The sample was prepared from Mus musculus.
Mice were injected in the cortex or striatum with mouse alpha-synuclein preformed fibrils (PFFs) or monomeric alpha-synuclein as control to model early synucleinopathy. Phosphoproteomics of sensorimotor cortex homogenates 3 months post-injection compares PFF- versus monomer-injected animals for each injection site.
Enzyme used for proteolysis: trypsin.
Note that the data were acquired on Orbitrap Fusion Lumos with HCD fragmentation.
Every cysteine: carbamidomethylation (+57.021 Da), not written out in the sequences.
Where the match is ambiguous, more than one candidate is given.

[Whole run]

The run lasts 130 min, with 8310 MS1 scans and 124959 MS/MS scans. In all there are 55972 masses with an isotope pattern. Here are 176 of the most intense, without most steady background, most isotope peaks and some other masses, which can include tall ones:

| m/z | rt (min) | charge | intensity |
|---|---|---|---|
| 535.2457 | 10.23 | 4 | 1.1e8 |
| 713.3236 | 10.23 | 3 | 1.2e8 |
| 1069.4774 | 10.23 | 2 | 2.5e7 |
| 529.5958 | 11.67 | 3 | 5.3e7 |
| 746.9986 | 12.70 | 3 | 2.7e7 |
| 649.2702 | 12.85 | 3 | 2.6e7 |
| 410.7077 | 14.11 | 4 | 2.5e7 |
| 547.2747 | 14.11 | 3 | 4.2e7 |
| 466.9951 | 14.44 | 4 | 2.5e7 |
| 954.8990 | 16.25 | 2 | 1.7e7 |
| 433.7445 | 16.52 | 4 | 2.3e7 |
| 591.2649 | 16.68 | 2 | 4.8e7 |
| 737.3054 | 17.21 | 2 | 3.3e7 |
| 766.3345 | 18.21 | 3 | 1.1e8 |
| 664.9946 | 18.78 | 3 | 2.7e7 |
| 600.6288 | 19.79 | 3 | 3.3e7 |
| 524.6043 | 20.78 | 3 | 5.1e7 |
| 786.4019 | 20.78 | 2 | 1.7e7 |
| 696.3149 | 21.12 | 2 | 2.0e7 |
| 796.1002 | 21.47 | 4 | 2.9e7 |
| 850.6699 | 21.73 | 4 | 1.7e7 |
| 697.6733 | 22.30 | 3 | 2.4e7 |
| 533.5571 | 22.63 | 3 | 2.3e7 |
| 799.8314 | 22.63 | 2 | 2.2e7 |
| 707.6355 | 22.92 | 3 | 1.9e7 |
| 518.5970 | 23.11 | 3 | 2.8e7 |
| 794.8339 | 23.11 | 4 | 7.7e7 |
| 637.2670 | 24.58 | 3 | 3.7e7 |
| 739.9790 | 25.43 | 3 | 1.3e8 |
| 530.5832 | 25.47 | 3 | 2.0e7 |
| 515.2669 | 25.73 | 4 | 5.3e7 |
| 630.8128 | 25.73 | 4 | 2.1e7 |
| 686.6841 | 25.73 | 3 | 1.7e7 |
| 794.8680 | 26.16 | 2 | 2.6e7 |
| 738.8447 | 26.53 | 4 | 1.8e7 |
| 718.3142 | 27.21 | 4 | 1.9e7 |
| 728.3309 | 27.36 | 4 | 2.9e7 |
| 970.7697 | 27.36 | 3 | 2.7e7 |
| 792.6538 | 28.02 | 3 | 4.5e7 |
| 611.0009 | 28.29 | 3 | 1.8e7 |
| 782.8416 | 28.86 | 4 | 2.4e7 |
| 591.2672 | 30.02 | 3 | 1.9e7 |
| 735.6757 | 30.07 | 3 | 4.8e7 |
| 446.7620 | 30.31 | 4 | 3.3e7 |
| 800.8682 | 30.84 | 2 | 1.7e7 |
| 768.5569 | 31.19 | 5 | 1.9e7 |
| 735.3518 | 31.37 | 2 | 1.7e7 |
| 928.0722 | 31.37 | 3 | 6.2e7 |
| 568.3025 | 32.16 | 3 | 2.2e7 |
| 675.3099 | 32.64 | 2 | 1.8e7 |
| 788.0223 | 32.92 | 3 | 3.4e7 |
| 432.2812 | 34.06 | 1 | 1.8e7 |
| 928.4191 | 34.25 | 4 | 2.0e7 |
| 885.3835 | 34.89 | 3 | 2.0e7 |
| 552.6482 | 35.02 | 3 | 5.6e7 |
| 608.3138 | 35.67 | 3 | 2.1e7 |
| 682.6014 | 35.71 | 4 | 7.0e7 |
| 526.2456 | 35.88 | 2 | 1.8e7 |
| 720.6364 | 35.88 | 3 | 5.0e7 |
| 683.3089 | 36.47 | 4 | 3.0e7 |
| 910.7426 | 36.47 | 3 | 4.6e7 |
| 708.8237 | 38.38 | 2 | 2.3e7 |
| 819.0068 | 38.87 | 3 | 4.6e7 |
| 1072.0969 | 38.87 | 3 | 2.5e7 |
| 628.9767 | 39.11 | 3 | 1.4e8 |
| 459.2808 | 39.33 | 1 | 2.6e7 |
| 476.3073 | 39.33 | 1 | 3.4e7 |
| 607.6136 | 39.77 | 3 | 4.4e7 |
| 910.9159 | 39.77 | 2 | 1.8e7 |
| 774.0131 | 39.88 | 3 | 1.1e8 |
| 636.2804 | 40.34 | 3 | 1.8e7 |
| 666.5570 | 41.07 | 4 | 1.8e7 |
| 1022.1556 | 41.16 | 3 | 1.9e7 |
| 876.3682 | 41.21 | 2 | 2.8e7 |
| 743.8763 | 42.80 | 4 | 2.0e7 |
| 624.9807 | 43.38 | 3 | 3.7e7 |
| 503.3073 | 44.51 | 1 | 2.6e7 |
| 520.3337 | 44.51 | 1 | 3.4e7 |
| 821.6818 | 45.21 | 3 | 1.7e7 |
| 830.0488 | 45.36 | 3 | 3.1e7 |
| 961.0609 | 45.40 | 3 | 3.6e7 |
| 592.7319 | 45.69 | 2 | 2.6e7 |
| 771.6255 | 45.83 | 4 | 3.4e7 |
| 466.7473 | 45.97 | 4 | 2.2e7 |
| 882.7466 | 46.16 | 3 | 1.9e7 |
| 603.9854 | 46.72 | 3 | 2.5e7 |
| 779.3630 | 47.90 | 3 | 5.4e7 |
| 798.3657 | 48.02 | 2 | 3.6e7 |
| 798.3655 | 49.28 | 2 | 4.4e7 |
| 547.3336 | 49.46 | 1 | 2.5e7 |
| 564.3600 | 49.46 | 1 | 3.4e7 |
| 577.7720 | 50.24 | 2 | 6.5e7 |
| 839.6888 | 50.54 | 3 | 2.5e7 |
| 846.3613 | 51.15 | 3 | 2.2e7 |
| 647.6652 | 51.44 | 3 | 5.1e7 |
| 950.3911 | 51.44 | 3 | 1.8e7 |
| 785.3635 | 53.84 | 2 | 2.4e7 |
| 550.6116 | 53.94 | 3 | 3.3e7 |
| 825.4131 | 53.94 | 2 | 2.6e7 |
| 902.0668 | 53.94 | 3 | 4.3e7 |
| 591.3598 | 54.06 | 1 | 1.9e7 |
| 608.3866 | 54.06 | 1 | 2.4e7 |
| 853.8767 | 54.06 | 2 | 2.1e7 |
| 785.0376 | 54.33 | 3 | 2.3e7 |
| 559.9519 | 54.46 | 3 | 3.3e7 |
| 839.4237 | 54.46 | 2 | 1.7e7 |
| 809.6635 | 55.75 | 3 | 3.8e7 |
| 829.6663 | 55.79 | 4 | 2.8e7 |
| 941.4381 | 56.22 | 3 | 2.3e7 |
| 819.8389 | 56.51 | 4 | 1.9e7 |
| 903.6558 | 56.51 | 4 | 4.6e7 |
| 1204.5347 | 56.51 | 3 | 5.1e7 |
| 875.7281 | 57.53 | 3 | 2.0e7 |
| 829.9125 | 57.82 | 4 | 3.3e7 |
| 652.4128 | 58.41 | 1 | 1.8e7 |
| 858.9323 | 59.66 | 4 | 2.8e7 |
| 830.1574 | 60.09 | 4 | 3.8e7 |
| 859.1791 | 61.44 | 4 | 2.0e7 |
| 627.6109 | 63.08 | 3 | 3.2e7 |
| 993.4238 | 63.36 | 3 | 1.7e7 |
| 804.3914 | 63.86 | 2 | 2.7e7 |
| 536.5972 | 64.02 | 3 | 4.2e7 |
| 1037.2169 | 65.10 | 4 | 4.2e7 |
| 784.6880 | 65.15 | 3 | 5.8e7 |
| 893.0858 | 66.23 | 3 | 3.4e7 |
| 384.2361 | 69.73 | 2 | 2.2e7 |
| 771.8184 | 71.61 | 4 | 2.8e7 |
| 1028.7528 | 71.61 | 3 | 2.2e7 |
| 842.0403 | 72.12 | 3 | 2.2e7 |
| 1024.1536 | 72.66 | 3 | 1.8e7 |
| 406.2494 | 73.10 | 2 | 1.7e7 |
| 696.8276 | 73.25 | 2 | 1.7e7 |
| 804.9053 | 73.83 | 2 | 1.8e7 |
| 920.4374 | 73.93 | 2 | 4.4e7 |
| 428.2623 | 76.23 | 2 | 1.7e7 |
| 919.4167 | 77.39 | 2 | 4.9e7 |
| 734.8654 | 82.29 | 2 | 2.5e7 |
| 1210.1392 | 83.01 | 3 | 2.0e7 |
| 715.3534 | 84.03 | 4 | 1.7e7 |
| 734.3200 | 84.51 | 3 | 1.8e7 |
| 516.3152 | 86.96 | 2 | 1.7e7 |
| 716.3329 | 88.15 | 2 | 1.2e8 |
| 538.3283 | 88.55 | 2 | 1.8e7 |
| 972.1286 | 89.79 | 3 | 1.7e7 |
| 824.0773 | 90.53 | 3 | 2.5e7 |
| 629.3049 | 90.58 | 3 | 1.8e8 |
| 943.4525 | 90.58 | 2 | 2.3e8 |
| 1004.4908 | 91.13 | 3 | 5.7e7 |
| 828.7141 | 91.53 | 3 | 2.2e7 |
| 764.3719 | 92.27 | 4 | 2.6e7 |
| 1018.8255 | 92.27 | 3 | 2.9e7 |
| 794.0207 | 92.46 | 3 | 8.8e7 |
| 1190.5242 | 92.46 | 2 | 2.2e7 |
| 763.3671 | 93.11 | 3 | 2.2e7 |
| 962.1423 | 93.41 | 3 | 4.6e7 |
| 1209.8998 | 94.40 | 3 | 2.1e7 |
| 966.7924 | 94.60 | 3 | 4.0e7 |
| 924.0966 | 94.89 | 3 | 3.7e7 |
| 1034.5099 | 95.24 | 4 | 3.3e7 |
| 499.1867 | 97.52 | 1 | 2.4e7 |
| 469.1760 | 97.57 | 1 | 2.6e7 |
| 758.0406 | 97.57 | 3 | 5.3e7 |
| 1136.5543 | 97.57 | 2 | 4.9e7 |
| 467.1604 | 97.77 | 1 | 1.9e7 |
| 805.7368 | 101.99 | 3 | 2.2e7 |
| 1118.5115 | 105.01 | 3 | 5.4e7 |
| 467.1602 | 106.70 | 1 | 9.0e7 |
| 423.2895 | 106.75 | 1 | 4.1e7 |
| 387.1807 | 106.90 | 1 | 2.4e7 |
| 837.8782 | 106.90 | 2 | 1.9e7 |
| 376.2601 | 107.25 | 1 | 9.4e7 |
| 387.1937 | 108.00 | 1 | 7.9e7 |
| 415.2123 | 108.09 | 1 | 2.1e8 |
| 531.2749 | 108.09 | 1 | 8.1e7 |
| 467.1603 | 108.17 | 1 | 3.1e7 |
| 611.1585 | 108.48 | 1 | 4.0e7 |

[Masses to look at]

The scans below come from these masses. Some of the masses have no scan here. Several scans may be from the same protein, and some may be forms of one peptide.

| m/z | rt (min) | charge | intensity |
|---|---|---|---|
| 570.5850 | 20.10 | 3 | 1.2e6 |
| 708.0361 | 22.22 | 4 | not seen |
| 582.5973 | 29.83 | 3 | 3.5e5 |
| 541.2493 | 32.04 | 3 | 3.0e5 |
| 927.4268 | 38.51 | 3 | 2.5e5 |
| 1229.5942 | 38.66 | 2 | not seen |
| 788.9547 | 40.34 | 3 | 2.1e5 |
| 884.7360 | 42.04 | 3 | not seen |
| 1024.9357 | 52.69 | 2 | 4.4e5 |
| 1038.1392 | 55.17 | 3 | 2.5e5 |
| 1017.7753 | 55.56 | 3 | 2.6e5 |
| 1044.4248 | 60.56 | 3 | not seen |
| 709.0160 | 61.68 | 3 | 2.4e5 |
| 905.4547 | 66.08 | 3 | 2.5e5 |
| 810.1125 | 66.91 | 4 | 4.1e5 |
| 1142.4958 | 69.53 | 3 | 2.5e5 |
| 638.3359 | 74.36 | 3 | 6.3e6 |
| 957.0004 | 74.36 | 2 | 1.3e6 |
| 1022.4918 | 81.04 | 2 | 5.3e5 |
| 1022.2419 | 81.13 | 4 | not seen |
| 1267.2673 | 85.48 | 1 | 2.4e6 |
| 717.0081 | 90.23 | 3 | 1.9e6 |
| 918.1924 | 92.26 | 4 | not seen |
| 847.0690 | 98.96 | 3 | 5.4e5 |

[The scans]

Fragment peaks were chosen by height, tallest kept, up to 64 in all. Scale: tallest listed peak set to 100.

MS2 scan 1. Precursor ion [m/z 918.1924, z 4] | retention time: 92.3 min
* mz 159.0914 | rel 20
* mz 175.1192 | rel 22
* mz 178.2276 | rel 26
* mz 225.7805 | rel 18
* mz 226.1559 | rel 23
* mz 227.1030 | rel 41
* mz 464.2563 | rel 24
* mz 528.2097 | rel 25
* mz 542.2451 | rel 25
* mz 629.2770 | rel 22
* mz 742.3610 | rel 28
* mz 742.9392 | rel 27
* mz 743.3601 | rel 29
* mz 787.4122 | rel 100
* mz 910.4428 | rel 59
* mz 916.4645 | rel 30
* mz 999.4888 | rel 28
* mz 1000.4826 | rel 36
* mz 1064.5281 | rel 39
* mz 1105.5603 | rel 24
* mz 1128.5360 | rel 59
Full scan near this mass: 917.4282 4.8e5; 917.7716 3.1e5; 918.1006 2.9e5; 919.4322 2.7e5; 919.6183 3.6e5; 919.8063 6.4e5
Likeliest peptide: not identified

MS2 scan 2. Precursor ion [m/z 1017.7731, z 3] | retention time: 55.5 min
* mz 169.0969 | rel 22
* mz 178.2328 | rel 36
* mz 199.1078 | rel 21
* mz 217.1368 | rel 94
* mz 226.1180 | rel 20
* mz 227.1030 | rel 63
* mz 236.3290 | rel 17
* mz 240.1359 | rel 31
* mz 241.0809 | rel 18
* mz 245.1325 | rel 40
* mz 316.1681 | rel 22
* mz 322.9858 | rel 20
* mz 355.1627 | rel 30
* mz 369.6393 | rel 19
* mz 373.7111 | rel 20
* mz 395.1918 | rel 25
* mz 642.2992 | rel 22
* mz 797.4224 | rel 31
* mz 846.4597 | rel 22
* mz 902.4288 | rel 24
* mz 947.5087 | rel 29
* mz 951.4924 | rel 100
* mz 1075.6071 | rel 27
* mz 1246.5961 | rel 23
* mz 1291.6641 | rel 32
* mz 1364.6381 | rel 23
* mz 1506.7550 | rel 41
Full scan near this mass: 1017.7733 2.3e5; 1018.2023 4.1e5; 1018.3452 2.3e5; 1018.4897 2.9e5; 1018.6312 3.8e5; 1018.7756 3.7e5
Likeliest peptide: MLAESDDS(ph)GDEESVSQTDKTELQSTLR
P(correct): 35%
Could also be: MLAES(ph)DDSGDEESVSQTDKTELQSTLR (prob. 30%); MLAESDDSGDEES(ph)VSQTDKTELQSTLR (prob. 20%)
Protein: Oxysterol-binding protein 1 (Osbp, Q3B7Z2)
Labelled peaks, assuming the first:
217.14,a2
245.13,b2
316.17,b3
846.46,y7
947.51,y8
1075.61,y9
1291.66,y11
1506.76,y13

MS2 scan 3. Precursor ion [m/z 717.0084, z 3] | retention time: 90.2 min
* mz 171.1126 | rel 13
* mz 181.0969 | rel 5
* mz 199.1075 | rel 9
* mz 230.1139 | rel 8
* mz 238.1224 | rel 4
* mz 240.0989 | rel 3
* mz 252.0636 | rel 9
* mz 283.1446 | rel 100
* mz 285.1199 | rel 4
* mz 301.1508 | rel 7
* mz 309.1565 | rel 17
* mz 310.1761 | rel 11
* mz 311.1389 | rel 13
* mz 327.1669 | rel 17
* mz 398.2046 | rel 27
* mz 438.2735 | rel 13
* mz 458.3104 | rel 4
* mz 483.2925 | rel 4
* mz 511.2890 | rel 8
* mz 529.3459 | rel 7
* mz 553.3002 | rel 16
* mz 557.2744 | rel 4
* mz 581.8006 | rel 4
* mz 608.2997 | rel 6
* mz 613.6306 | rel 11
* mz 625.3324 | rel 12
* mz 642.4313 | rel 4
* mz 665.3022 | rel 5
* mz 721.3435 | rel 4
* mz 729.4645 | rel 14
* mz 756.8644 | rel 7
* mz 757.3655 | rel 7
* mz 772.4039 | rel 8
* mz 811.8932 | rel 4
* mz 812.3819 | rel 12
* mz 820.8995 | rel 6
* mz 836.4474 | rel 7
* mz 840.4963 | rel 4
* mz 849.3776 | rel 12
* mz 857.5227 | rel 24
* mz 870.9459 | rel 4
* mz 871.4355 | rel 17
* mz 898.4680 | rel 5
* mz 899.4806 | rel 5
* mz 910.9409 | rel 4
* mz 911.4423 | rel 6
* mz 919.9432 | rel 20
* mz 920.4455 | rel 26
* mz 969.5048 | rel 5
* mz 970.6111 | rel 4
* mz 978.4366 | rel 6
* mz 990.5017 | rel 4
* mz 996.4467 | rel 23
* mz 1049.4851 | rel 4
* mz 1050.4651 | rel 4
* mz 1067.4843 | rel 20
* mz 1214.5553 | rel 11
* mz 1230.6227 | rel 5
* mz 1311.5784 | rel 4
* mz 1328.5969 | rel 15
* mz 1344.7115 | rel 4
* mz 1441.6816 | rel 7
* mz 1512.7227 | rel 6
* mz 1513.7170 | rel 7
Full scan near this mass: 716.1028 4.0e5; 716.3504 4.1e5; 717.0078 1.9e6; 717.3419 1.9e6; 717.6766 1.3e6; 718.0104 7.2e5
Likeliest peptide: NLLPGSHGMGLTQADTTS(ph)LR
P(correct): 20%
Could also be: NLLPGSHGMGLTQADT(ph)TSLR (prob. 15%); ALCT(ph)GEKGFGFKNSIFHR (prob. 15%); NLLPGSHGMGLT(ph)QADTTSLR (prob. 15%)
Protein: Prostaglandin E2 receptor EP4 subtype (Ptger4, P32240), if the peptide is right
Labelled peaks, assuming the first:
438.27,b4
Probable co-eluting peptide: QYKPVVYSNTIQSLAAIVR [z=3] - y4 458.31, y5 529.35, y6 642.43, y7 729.46, y8 857.52, y9 970.61

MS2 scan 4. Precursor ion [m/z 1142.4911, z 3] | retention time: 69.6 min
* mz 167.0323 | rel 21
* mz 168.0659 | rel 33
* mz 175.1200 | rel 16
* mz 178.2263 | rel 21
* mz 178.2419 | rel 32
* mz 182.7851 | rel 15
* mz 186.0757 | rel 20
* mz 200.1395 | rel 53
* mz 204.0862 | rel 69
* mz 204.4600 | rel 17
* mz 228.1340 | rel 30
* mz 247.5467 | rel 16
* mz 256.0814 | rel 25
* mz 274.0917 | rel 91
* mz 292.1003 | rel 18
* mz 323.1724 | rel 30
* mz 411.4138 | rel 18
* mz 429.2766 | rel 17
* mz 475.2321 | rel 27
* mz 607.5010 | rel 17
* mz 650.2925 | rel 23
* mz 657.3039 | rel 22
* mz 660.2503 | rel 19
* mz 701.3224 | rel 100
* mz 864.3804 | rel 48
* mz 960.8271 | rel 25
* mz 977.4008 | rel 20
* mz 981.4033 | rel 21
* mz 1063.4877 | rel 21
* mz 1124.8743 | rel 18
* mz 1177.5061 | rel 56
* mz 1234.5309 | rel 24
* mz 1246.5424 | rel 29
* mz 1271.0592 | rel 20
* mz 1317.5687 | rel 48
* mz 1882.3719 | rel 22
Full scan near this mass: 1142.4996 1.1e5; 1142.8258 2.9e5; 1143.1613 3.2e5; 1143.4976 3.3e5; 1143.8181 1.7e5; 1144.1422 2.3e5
Likeliest peptide: NLNNSNLFSPVNHDSEDLAS(ph)PSEYPENGER
P(correct): 90%
Could also be: -
Protein: Nuclear pore complex protein Nup98-Nup96 (Nup98, Q6PFD9)
Labelled peaks:
175.12,y1
200.14,a2
228.13,b2
475.23,y4
650.29,int. PVNHDS
657.30,b6
701.32,y6
864.38,y7
1177.51,y10
1246.54,y11-H3PO4
1317.57,y12-H3PO4

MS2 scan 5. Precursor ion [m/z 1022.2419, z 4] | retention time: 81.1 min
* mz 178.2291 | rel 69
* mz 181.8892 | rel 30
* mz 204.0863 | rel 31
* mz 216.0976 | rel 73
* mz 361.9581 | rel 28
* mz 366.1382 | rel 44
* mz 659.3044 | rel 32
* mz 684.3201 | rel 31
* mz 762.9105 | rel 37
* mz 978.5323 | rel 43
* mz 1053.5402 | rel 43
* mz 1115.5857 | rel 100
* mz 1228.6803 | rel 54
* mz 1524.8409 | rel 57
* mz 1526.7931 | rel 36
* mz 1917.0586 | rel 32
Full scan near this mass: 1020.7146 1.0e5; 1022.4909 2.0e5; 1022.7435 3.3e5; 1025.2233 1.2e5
Likeliest peptide: TNTSSVTTTITQATATANTANTENS(ph)PQALHNSQFLLTR
P(correct): 10%
Could also be: TNTS(ph)SVTTTITQATATANTANTENSPQALHNSQFLLTR (prob. 5%); TNTSS(ph)VTTTITQATATANTANTENSPQALHNSQFLLTR (prob. 5%)
Protein: E3 ubiquitin-protein ligase KCMF1 (Kcmf1, Q80UY2), if the peptide is right
Labelled peaks, assuming the first:
216.10,b2
762.91,y13^2+
978.53,y8
1115.59,y9
1228.68,y10
1524.84,y13

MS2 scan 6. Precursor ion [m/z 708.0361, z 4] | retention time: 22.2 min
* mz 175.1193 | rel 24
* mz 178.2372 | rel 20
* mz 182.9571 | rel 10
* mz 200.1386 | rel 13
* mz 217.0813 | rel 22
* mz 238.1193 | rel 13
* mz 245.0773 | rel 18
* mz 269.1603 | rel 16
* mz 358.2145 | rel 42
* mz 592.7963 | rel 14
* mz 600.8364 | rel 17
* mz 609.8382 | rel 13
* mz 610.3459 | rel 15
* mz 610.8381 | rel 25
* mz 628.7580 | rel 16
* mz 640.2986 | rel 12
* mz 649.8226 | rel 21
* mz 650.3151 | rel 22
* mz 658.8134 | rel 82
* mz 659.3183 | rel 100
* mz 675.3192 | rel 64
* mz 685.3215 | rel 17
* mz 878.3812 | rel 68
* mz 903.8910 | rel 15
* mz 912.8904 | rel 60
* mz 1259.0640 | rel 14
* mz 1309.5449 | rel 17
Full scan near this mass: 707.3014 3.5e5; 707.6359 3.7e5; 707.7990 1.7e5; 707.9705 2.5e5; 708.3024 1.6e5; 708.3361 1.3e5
Likeliest peptide: no peptide assigned

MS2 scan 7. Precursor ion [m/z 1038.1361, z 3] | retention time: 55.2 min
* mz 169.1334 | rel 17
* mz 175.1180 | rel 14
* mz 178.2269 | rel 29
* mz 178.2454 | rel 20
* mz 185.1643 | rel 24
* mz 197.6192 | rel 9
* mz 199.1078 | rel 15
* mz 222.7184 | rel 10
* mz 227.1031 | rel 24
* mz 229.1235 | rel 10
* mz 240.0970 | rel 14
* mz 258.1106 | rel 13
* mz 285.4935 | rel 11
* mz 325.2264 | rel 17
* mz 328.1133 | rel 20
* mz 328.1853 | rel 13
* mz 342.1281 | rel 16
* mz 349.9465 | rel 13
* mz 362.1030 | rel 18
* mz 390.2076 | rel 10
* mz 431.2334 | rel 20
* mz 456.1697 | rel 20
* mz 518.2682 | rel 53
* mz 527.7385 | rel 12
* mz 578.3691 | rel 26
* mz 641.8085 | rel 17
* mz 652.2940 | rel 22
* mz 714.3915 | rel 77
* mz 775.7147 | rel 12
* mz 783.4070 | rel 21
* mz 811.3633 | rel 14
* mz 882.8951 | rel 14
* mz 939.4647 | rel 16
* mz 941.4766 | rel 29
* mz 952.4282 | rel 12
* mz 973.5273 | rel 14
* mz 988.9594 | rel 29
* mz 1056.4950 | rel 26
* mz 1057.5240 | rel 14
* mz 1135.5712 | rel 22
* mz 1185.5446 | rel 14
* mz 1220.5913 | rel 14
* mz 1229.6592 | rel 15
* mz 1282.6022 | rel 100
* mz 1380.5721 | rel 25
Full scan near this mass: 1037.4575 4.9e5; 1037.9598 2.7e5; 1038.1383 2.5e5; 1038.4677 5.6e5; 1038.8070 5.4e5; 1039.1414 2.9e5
Likeliest peptide: (pyro)-QSEQPVKPVGPVMDDAAPEDSAS(ph)PVSQQR
P(correct): 98%
Could also be: -
Protein: TP53-binding protein 1 (Tp53bp1, P70399)
Labelled peaks:
175.12,y1
199.11,int. PE-CO
227.10,int. PE
240.10,int. EQ-H2O
258.11,int. EQ
328.11,b3
342.13,int. PED
362.10,int. MDD
431.23,y3
456.17,b4
518.27,y4
578.37,int. PVKPVG
641.81,y12-H3PO4^2+
652.29,b6
714.39,y6
783.41,y7-H3PO4
941.48,y9-H3PO4
952.43,y8
1056.50,y10-H3PO4
1185.54,y11-H3PO4
1229.66,b12
1282.60,y12-H3PO4
1380.57,y12

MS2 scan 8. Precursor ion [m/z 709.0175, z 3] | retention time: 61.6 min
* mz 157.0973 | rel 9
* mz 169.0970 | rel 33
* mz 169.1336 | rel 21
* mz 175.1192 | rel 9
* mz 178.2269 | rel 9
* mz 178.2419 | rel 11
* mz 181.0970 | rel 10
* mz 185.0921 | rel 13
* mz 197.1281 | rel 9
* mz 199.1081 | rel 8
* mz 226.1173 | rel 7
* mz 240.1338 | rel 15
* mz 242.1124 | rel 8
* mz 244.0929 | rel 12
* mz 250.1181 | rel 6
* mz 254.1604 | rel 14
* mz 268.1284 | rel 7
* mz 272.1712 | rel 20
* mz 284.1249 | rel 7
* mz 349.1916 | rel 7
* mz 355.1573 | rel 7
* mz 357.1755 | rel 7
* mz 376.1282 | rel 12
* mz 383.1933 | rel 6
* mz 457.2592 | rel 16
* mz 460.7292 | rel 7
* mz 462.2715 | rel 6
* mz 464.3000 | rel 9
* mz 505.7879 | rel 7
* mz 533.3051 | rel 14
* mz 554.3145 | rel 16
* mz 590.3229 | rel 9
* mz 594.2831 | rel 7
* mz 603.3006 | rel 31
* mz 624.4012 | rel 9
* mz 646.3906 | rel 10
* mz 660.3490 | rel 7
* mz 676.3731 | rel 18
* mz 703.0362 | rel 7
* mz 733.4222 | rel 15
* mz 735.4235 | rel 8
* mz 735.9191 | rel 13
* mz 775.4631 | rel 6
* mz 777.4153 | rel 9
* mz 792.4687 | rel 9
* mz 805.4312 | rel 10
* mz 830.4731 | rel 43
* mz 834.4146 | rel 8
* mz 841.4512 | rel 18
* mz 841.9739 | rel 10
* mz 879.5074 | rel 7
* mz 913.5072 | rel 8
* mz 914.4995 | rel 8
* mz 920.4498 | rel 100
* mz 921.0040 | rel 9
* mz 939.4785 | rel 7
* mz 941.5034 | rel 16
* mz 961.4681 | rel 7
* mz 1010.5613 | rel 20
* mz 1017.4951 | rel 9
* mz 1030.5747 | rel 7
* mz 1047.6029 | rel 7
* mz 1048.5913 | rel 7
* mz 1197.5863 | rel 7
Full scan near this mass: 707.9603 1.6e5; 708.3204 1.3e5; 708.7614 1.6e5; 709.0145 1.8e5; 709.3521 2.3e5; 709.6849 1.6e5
Likeliest peptide: PRPLPDEDPPT(ph)PSIASLSR
P(correct): 99%
Could also be: -
Protein: Gastrin/cholecystokinin type B receptor (Cckbr, P56481)
Labelled peaks:
157.10,int. PS-CO
175.12,y1
185.09,int. PS
254.16,b2
272.17,b5-H2O^2+
376.13,int. PPT(ph)
457.26,y9-H3PO4^2+
460.73,b8^2+
462.27,y4
464.30,b4
505.79,y10-H3PO4^2+
533.31,y5
554.31,y11-H3PO4^2+
603.30,y11^2+
646.39,y6
676.37,b6
733.42,y7
805.43,b7
830.47,y8
913.51,y9-H3PO4
920.45,b8
1010.56,y10-H3PO4
1017.50,b9
1197.59,b11-H3PO4

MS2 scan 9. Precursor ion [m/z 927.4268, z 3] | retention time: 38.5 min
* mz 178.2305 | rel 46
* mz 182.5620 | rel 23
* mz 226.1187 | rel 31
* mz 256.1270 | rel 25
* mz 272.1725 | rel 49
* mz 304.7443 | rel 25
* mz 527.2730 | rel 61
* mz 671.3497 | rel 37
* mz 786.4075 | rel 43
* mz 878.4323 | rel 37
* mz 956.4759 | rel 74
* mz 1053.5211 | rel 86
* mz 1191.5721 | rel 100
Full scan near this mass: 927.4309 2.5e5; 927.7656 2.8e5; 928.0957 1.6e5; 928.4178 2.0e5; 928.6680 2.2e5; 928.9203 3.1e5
Likeliest peptide: KQAEDTISNASSQLSS(ph)PPTSPQSSPR
P(correct): 20%
Could also be: KQAEDTISNASSQLS(ph)SPPTSPQSSPR (prob. 10%); KQAEDTISNASS(ph)QLSSPPTSPQSSPR (prob. 10%); KQAEDTIS(ph)NASSQLSSPPTSPQSSPR (prob. 10%)
Protein: Rap guanine nucleotide exchange factor 2 (Rapgef2, Q8CHG7), if the peptide is right
Labelled peaks, assuming the first:
226.12,int. PQ
272.17,y2
527.27,y10^2+
671.35,y6
786.41,b7
956.48,y9
1053.52,y10

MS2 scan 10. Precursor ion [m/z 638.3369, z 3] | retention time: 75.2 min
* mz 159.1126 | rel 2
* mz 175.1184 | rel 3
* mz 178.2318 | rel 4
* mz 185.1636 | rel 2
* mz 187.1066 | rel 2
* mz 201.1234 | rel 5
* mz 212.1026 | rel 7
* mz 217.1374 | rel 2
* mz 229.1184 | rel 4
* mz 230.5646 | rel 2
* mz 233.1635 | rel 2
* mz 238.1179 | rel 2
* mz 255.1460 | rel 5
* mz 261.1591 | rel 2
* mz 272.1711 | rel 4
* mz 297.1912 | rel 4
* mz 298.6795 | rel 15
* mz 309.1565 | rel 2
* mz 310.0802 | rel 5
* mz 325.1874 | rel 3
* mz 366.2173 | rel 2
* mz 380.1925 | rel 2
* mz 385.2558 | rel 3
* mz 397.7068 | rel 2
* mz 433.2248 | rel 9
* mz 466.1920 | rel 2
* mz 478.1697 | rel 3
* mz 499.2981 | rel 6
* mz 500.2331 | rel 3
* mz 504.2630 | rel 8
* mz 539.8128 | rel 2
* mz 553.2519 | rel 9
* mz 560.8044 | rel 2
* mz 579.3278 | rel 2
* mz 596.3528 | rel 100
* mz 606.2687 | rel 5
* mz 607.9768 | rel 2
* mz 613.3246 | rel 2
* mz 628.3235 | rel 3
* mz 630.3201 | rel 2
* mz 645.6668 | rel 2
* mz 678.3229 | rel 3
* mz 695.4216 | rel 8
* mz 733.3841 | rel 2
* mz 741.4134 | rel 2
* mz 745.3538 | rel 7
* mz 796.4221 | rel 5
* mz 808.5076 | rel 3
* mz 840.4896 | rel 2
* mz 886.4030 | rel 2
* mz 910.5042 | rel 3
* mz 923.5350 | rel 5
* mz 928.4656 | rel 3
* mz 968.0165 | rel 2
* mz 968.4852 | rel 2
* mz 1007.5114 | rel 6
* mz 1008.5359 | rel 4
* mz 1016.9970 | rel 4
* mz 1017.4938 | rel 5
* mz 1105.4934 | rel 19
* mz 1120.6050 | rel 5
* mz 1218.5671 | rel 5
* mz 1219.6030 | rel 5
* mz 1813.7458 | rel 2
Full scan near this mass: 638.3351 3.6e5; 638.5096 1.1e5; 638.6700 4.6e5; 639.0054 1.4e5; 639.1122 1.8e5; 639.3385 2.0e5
Likeliest peptide: AAS(ph)PAKPSSLDLVPNLPR
P(correct): 99%
Could also be: -
Protein: Synaptopodin (Synpo, Q8CC35)
Labelled peaks:
175.12,y1
201.12,int. SL
212.10,b3-H3PO4
229.12,int. LD
255.15,y2-NH3
272.17,y2
297.19,int. PAK
298.68,y5^2+
309.16,b4-H3PO4
310.08,b3
325.19,int. PNL
380.19,b5-H3PO4
385.26,y3
478.17,b5
499.30,y4
500.23,int. PSSLD
504.26,b11-H3PO4^2+
553.25,b11^2+
560.80,b12-H3PO4^2+
579.33,y5-NH3
596.35,y5
606.27,b6
695.42,y6
808.51,y7
923.54,y8
1007.51,b11-H3PO4
1105.49,b11
1120.61,b12-H3PO4
1218.57,b12

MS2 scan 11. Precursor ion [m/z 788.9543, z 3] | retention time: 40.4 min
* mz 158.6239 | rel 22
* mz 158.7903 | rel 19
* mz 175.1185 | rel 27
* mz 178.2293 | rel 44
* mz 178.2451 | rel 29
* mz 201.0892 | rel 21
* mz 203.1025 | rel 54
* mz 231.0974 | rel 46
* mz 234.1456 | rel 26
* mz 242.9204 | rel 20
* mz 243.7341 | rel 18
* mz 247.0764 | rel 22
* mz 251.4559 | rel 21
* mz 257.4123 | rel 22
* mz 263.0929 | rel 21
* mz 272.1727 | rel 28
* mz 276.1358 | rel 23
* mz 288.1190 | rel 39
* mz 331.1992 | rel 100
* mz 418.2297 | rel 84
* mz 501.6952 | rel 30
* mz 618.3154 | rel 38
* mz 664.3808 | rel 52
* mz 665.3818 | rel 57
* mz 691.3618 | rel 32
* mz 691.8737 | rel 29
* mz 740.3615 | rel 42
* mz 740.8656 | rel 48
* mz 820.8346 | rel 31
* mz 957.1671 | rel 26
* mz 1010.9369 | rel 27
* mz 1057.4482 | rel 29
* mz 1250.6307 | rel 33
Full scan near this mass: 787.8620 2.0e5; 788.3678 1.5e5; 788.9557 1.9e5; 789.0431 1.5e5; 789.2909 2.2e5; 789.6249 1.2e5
Likeliest peptide: TEGYAAFQEDS(ph)S(ph)GDEAESPSK
P(correct): 80%
Could also be: -
Protein: RalA-binding protein 1 (Ralbp1, Q62172), if the peptide is right
Labelled peaks:
203.10,a2
231.10,b2
234.15,y2
288.12,b3
331.20,y3
418.23,y4
618.32,y6

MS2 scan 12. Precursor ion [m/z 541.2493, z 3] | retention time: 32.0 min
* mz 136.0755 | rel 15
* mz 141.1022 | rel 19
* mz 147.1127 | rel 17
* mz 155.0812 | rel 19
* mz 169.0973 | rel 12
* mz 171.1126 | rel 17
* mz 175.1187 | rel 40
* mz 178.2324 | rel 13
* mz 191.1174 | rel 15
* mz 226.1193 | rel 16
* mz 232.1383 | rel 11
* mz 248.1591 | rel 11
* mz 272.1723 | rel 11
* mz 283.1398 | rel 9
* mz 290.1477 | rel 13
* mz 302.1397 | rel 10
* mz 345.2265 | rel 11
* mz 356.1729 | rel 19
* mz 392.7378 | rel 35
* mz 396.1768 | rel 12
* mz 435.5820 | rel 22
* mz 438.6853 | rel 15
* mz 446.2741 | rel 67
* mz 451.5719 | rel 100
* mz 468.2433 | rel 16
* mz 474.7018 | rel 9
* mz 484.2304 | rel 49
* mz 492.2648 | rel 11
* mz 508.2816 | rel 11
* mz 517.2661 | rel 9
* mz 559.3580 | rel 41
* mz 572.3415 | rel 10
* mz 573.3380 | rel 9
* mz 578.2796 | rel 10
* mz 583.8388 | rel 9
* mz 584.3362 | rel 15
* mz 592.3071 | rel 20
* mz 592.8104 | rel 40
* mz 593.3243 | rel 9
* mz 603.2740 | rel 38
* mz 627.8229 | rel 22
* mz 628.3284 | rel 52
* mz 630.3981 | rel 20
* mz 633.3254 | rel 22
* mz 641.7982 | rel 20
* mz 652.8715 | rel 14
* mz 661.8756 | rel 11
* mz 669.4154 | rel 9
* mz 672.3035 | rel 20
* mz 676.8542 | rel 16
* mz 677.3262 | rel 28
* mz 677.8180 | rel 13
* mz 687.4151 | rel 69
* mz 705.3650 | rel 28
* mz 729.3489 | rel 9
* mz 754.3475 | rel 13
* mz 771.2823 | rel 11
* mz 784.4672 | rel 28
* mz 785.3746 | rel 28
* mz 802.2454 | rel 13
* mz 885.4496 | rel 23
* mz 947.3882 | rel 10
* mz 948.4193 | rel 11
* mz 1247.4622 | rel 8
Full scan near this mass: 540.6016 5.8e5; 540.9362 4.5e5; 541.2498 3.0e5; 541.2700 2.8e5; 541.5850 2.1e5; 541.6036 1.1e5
Likeliest peptide: GSHS(ph)QSSSPGALTLGR
P(correct): 30%
Could also be: GSHSQSSS(ph)PGALTLGR (prob. 25%); GSHSQS(ph)SSPGALTLGR (prob. 20%); GS(ph)HSQSSSPGALTLGR (prob. 15%)
Protein: Synapsin-1 (Syn1, O88935)
Labelled peaks, assuming the first:
175.12,y1
226.12,int. PGA
232.14,y2
345.23,y3
392.74,y8^2+
446.27,y4
559.36,y5
630.40,y6
669.42,y7-H2O
687.42,y7
784.47,y8

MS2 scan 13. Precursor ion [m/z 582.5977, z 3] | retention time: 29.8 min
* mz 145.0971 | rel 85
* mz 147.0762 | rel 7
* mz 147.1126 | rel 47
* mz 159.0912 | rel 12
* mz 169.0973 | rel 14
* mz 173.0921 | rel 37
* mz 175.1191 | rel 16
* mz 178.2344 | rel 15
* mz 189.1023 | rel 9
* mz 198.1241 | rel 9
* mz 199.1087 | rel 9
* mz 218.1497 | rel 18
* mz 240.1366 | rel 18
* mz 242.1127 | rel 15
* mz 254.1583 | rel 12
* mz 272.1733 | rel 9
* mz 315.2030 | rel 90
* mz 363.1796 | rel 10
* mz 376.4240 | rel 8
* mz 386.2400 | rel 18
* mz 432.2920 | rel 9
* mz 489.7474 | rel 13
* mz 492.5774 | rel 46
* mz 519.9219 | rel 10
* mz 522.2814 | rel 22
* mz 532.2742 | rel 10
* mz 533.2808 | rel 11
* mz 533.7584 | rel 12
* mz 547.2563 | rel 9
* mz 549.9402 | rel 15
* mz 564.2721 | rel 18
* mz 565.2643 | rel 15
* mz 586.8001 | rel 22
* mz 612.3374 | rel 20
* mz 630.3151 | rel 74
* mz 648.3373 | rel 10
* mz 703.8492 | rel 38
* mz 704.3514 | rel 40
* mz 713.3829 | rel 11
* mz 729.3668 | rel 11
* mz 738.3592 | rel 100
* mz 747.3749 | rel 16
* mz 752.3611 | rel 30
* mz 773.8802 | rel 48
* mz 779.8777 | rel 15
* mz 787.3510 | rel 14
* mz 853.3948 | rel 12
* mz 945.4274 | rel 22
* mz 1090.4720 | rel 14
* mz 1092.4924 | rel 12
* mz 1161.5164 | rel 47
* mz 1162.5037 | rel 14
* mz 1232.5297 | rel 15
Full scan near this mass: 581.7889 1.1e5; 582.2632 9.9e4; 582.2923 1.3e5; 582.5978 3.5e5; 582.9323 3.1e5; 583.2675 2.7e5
Likeliest peptide: TAS(ph)FSESRADEVAPAK
P(correct): 99%
Could also be: -
Protein: ATP-citrate synthase (Acly, Q3V117)
Labelled peaks:
145.10,a2
147.11,y1
169.10,int. AP
173.09,b2
218.15,y2
240.14,int. APA
242.11,b3-H3PO4
315.20,y3
386.24,y4
522.28,y10^2+
549.94,precursor-H3PO4^3+
586.80,y11^2+
630.32,y12^2+
703.85,y13^2+
704.35,y13^2+ isotope
738.36,y14-H3PO4^2+
773.88,y15-H3PO4^2+
787.35,y14^2+

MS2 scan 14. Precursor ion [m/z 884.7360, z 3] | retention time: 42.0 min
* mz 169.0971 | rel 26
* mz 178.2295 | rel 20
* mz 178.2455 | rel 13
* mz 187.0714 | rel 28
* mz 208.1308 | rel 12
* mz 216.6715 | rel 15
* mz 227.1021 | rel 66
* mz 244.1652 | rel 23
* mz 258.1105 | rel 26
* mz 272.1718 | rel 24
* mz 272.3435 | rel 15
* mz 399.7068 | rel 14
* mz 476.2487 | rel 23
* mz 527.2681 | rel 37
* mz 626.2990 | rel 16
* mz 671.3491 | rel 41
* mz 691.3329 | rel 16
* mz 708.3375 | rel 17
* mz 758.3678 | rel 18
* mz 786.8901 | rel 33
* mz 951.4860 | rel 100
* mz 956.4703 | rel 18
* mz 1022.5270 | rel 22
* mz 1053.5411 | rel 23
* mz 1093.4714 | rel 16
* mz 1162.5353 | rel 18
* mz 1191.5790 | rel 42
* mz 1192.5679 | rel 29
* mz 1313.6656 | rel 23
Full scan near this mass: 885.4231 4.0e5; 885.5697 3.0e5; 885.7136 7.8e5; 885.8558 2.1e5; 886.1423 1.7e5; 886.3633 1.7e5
Likeliest peptide: QAEDTISNASSQLSS(ph)PPTSPQSSPR
P(correct): 40%
Could also be: QAEDTISNASSQLS(ph)SPPTSPQSSPR (prob. 20%); QAEDTIS(ph)NASSQLSSPPTSPQSSPR (prob. 10%); QAEDTISNASS(ph)QLSSPPTSPQSSPR (prob. 10%)
Protein: Rap guanine nucleotide exchange factor 2 (Rapgef2, Q8CHG7), if the peptide is right
Labelled peaks, assuming the first:
272.17,y2
527.27,y10^2+
671.35,y6
758.37,y7
956.47,y9
1053.54,y10
1162.54,y22^2+

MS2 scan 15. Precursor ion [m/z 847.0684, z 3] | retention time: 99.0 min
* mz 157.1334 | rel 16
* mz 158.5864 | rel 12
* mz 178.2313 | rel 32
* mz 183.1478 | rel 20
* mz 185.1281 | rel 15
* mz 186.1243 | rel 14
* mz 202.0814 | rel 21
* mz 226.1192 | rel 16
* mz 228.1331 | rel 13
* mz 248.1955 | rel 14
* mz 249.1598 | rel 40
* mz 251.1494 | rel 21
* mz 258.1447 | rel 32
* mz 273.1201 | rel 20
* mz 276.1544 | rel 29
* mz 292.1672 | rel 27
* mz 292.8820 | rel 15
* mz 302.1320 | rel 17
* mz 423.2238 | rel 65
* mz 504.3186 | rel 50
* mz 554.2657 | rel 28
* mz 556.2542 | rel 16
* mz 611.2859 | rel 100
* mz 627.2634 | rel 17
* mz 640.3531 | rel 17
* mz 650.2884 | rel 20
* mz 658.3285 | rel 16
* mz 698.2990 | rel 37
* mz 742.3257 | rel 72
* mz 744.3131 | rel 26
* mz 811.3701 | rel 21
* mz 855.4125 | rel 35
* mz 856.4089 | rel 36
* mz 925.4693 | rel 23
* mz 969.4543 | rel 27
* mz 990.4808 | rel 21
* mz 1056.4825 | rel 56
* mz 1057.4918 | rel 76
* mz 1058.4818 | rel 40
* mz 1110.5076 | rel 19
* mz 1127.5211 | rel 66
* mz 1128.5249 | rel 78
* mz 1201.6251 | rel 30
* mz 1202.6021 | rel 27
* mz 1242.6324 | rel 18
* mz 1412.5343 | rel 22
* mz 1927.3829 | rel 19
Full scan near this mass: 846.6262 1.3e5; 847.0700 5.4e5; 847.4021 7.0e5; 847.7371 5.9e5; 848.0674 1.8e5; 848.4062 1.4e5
Likeliest peptide: IYKVPS(ph)TETEALASNLMGMFEK
P(correct): 45%
Could also be: IYKVPSTET(ph)EALASNLMGMFEK (prob. 30%); IYKVPST(ph)ETEALASNLMGMFEK (prob. 25%)
Protein: Rab GDP dissociation inhibitor alpha (Gdi1, P50396)
Labelled peaks, assuming the first:
157.13,int. AL-CO
185.13,int. AL
202.08,int. SN
228.13,int. NL
249.16,a2
258.14,y2-H2O
273.12,int. ASN
276.15,y2
292.17,int. YK
302.13,int. TEA
423.22,y3
504.32,b4
554.27,y4
611.29,y5
742.33,y6
855.41,y7
856.41,y7 isotope
969.45,y8
1056.48,y9
1127.52,y10
1128.52,y10 isotope

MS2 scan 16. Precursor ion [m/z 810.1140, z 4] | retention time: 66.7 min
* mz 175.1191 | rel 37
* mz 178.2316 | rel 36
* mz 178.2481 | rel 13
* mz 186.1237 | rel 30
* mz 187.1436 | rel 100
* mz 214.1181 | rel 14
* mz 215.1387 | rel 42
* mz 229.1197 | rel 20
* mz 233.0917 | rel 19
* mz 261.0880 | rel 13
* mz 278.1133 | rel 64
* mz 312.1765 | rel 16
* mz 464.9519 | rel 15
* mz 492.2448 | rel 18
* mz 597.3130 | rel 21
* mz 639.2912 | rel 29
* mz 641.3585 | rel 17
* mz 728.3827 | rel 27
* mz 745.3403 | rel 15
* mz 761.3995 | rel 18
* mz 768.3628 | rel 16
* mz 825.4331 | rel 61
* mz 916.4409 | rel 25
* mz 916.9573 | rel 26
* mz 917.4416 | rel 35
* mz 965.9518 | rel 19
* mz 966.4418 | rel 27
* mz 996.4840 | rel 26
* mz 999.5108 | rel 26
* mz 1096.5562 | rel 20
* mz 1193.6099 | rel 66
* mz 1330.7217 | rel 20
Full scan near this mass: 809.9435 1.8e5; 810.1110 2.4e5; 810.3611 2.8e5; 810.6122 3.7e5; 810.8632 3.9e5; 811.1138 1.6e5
Likeliest peptide: TLYNVEEEDNTPSTHFS(ph)PPSSPSMVVHR
P(correct): 55%
Could also be: TLYNVEEEDNTPS(ph)THFSPPSSPSMVVHR (prob. 20%); TLYNVEEEDNT(ph)PSTHFSPPSSPSMVVHR (prob. 10%); TLYNVEEEDNTPST(ph)HFSPPSSPSMVVHR (prob. 5%)
Protein: Metabotropic glutamate receptor 1 (Grm1, P97772)
Labelled peaks, assuming the first:
175.12,y1
186.12,int. NV-CO
187.14,a2
214.12,int. NV
215.14,b2
229.12,int. VE
278.11,int. YN
312.18,y2
492.24,b4
597.31,y11^2+
641.36,y5
728.38,y6
745.34,y13-H2O^2+
825.43,y7
916.44,y17-H3PO4^2+
999.51,y9
1096.56,y10
1193.61,y11

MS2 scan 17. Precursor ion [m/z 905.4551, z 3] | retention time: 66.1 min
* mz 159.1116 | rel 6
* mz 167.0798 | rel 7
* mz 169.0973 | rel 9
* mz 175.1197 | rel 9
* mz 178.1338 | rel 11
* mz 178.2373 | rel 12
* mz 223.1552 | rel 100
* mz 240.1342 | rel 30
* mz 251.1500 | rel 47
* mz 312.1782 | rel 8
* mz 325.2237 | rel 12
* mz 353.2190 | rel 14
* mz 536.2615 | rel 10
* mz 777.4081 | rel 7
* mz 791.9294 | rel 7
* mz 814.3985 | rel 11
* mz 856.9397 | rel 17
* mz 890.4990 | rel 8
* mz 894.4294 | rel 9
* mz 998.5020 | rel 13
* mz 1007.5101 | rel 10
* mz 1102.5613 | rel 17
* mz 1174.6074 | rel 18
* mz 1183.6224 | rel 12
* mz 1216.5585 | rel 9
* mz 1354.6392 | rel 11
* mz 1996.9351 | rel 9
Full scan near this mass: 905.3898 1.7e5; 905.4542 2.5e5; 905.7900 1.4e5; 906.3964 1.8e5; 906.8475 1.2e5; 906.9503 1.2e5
Likeliest peptide: HIPAALPVSGTLSS(ph)SNPDLLQSHHR
P(correct): 20%
Could also be: HIPAALPVSGTLS(ph)SSNPDLLQSHHR (prob. 20%); HIPAALPVS(ph)GTLSSSNPDLLQSHHR (prob. 20%); HIPAALPVSGTLSSS(ph)NPDLLQSHHR (prob. 15%)
Protein: Rap guanine nucleotide exchange factor 2 (Rapgef2, Q8CHG7), if the peptide is right
Labelled peaks, assuming the first:
169.10,int. PA
175.12,y1
223.16,a2
240.13,int. PAA
251.15,b2
312.18,y2
353.22,int. IPAA
536.26,y4
777.41,y6
890.50,y7
1007.51,y19-H3PO4^2+
1102.56,y9
1183.62,y23-H3PO4^2+
1996.94,y18-H2O

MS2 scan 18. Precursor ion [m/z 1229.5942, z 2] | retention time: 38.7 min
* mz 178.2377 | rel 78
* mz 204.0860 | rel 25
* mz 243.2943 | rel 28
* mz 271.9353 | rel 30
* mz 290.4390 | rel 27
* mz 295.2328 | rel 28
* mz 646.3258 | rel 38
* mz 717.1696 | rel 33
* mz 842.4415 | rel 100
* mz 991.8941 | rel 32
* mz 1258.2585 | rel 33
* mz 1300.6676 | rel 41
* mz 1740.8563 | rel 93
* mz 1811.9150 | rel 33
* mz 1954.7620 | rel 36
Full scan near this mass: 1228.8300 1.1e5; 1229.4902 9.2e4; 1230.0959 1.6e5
Likeliest peptide: LPS(ph)PTAAPQQSASQATPVTQGQGR
P(correct): 55%
Could also be: LPSPT(ph)AAPQQSASQATPVTQGQGR (prob. 5%)
Protein: Synapsin-1 (Syn1, O88935), if the peptide is right
Labelled peaks, assuming the first:
646.33,y6
842.44,y8
1300.67,y13
1740.86,y17
1811.92,y18

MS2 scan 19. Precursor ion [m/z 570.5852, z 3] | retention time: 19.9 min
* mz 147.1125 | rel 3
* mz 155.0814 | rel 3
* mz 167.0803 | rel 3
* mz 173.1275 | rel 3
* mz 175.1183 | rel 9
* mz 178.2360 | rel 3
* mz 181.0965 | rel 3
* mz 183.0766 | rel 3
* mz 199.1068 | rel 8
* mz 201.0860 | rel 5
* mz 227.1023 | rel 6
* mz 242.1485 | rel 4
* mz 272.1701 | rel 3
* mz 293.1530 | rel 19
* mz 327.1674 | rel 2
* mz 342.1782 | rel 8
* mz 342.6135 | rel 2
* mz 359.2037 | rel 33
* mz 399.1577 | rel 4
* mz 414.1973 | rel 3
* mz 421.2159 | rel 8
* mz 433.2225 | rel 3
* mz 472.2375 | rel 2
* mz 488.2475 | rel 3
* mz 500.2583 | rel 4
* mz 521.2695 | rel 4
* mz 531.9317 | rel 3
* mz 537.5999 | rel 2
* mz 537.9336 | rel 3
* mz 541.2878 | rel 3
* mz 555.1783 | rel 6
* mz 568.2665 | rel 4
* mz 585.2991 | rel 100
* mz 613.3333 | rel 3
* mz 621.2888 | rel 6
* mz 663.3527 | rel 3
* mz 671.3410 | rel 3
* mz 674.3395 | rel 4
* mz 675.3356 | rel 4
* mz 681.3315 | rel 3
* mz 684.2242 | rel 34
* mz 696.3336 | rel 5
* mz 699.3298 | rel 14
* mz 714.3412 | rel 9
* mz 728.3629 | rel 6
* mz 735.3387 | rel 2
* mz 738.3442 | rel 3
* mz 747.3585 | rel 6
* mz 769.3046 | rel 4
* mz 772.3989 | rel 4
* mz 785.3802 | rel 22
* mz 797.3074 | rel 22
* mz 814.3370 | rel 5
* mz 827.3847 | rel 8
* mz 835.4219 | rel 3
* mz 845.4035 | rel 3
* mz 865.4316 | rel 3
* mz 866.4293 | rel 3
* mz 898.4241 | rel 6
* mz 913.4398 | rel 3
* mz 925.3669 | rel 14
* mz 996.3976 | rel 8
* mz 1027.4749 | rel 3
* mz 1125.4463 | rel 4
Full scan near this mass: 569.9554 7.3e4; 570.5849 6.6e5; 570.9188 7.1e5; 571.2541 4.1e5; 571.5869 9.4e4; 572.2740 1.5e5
Likeliest peptide: KGS(ph)SDELQAEPEPSR
P(correct): 55%
Could also be: KGSS(ph)DELQAEPEPSR (prob. 45%)
Protein: Discs large MAGUK scaffold protein 1 (Dlg1, D3Z3B8)
Labelled peaks, assuming the first:
175.12,y1
183.08,int. AE-H2O
199.11,int. EP-CO
201.09,int. AE
227.10,int. EP
242.15,int. LQ
293.15,y5^2+
342.18,b4-H3PO4
342.61,b6^2+
359.20,y3
399.16,b7^2+
414.20,b8-H3PO4^2+
488.25,y4
555.18,b5
568.27,y5-NH3
585.30,y5
684.22,b6
696.33,y6-H2O
699.33,b7-H3PO4
714.34,y6
785.38,y7
797.31,b7
827.38,b8-H3PO4
898.42,b9-H3PO4
913.44,y8
925.37,b8
996.40,b9
1027.47,b10-H3PO4
1125.45,b10

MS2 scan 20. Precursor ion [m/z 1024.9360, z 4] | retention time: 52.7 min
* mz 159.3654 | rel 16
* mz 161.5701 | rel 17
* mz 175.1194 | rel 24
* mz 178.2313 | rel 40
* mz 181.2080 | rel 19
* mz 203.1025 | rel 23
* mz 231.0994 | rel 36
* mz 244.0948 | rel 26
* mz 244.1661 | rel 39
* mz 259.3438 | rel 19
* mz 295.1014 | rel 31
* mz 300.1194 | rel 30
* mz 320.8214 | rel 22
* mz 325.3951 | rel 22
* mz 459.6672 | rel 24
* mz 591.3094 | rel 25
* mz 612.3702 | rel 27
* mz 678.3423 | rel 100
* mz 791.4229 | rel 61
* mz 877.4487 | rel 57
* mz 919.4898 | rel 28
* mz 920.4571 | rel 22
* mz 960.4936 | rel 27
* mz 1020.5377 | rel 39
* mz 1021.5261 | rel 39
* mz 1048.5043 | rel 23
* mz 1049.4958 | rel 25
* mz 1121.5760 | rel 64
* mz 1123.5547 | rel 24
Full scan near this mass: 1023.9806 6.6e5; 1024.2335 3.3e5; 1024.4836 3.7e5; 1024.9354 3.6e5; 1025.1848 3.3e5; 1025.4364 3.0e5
Likeliest peptide: TESVSEASTRPEGES(ph)DPEGADSSCNESVTTQLSSVETR picked at isotope +1
P(correct): 10%
Could also be: TESVSEASTRPEGESDPEGADS(ph)SCNESVTTQLSSVETR picked at isotope +1 (prob. 10%); TESVSEASTRPEGESDPEGADSS(ph)CNESVTTQLSSVETR picked at isotope +1 (prob. 10%); TES(ph)VSEASTRPEGESDPEGADSSCNESVTTQLSSVETR picked at isotope +1 (prob. 10%)
Protein: E3 ubiquitin-protein ligase HECW2 (Hecw2, Q6I6G8), if the peptide is right
Labelled peaks, assuming the first:
175.12,y1
203.10,a2
231.10,b2
244.09,int. NE
300.12,b3-H2O
591.31,y5
678.34,y6
791.42,y7
919.49,y8
1020.54,y9
1048.50,b10
1121.58,y10

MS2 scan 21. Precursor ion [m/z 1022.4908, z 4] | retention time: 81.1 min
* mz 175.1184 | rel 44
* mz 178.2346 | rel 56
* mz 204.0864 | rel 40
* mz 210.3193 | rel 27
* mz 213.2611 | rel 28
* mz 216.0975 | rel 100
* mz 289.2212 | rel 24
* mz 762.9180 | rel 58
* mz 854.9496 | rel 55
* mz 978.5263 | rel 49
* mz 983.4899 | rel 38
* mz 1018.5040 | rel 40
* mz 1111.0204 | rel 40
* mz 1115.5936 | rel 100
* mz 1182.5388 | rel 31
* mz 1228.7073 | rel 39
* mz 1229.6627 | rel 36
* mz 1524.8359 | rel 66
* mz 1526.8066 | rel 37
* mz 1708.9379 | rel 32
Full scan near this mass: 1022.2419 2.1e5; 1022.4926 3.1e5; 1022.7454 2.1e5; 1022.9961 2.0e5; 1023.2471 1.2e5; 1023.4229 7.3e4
Likeliest peptide: TNTSSVTTTITQATATANTANTENS(ph)PQALHNSQFLLTR picked at isotope +1
P(correct): 25%
Could also be: TNTSSVTTTITQATATANTANT(ph)ENSPQALHNSQFLLTR picked at isotope +1 (prob. 10%)
Protein: E3 ubiquitin-protein ligase KCMF1 (Kcmf1, Q80UY2), if the peptide is right
Labelled peaks, assuming the first:
175.12,y1
216.10,b2
762.92,y13^2+
978.53,y8
1111.02,y19^2+
1115.59,y9
1524.84,y13

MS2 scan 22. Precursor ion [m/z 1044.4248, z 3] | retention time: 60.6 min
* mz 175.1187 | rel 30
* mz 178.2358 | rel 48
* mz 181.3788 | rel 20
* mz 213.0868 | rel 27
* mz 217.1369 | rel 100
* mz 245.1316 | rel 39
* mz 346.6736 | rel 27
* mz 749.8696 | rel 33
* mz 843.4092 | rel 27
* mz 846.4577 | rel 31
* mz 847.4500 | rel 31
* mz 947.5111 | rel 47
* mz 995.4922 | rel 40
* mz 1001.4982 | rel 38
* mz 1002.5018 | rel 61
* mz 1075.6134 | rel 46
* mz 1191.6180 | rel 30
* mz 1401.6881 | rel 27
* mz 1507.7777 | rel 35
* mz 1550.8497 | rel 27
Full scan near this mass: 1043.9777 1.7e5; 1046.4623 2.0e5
Likeliest peptide: MLAES(ph)DDSGDEESVS(ph)QTDKTELQSTLR
P(correct): 15%
Could also be: MLAESDDS(ph)GDEESVS(ph)QTDKTELQSTLR (prob. 15%); MLAESDDSGDEES(ph)VS(ph)QTDKTELQSTLR (prob. 10%)
Protein: Oxysterol-binding protein 1 (Osbp, Q3B7Z2), if the peptide is right
Labelled peaks, assuming the first:
175.12,y1
217.14,a2
245.13,b2
843.41,y14^2+
846.46,y7
947.51,y8
1075.61,y9

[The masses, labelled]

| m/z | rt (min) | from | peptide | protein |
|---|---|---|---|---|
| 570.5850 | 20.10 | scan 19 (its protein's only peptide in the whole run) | KGS(ph)SDELQAEPEPSR (site uncertain) | Dlg1 (rests on one peptide) |
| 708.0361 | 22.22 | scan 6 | no label | - |
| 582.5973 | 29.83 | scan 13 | TAS(ph)FSESRADEVAPAK | Acly |
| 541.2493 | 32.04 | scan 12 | GSHS(ph)QSSSPGALTLGR (site uncertain) | Syn1 |
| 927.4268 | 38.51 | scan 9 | KQAEDTISNASSQLSS(ph)PPTSPQSSPR (only a guess) | Rapgef2, if the peptide is right |
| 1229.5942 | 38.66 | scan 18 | LPS(ph)PTAAPQQSASQATPVTQGQGR (uncertain) | Syn1, if the peptide is right |
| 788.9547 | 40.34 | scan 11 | TEGYAAFQEDS(ph)S(ph)GDEAESPSK (uncertain) | Ralbp1, if the peptide is right |
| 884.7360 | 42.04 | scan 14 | QAEDTISNASSQLSS(ph)PPTSPQSSPR (only a guess) | Rapgef2, if the peptide is right |
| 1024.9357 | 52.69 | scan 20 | TESVSEASTRPEGES(ph)DPEGADSSCNESVTTQLSSVETR picked at isotope +1 (only a guess) | Hecw2, if the peptide is right |
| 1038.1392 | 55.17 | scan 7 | (pyro)-QSEQPVKPVGPVMDDAAPEDSAS(ph)PVSQQR | Tp53bp1 |
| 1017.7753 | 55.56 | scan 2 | MLAESDDS(ph)GDEESVSQTDKTELQSTLR (site uncertain) | Osbp |
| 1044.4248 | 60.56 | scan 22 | MLAES(ph)DDSGDEESVS(ph)QTDKTELQSTLR (only a guess) | Osbp, if the peptide is right |
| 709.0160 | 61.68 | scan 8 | PRPLPDEDPPT(ph)PSIASLSR | Cckbr |
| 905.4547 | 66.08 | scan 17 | HIPAALPVSGTLSS(ph)SNPDLLQSHHR (only a guess) | Rapgef2, if the peptide is right |
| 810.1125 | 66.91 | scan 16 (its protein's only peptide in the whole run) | TLYNVEEEDNTPSTHFS(ph)PPSSPSMVVHR (site uncertain) | Grm1 (rests on one peptide) |
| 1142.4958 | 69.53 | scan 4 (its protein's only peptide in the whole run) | NLNNSNLFSPVNHDSEDLAS(ph)PSEYPENGER | Nup98 (rests on one peptide) |
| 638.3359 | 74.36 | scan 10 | AAS(ph)PAKPSSLDLVPNLPR | Synpo |
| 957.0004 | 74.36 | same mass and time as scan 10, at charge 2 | AAS(ph)PAKPSSLDLVPNLPR | Synpo |
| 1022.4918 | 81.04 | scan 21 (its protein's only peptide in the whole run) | TNTSSVTTTITQATATANTANTENS(ph)PQALHNSQFLLTR picked at isotope +1 (only a guess) | Kcmf1, if the peptide is right (rests on one peptide) |
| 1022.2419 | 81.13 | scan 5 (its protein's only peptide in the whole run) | TNTSSVTTTITQATATANTANTENS(ph)PQALHNSQFLLTR (only a guess) | Kcmf1, if the peptide is right (rests on one peptide) |
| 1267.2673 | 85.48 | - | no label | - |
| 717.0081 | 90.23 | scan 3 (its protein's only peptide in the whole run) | NLLPGSHGMGLTQADTTS(ph)LR (only a guess) | Ptger4, if the peptide is right (rests on one peptide) |
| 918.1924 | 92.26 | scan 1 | no label | - |
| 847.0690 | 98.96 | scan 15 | IYKVPS(ph)TETEALASNLMGMFEK (site uncertain) | Gdi1 |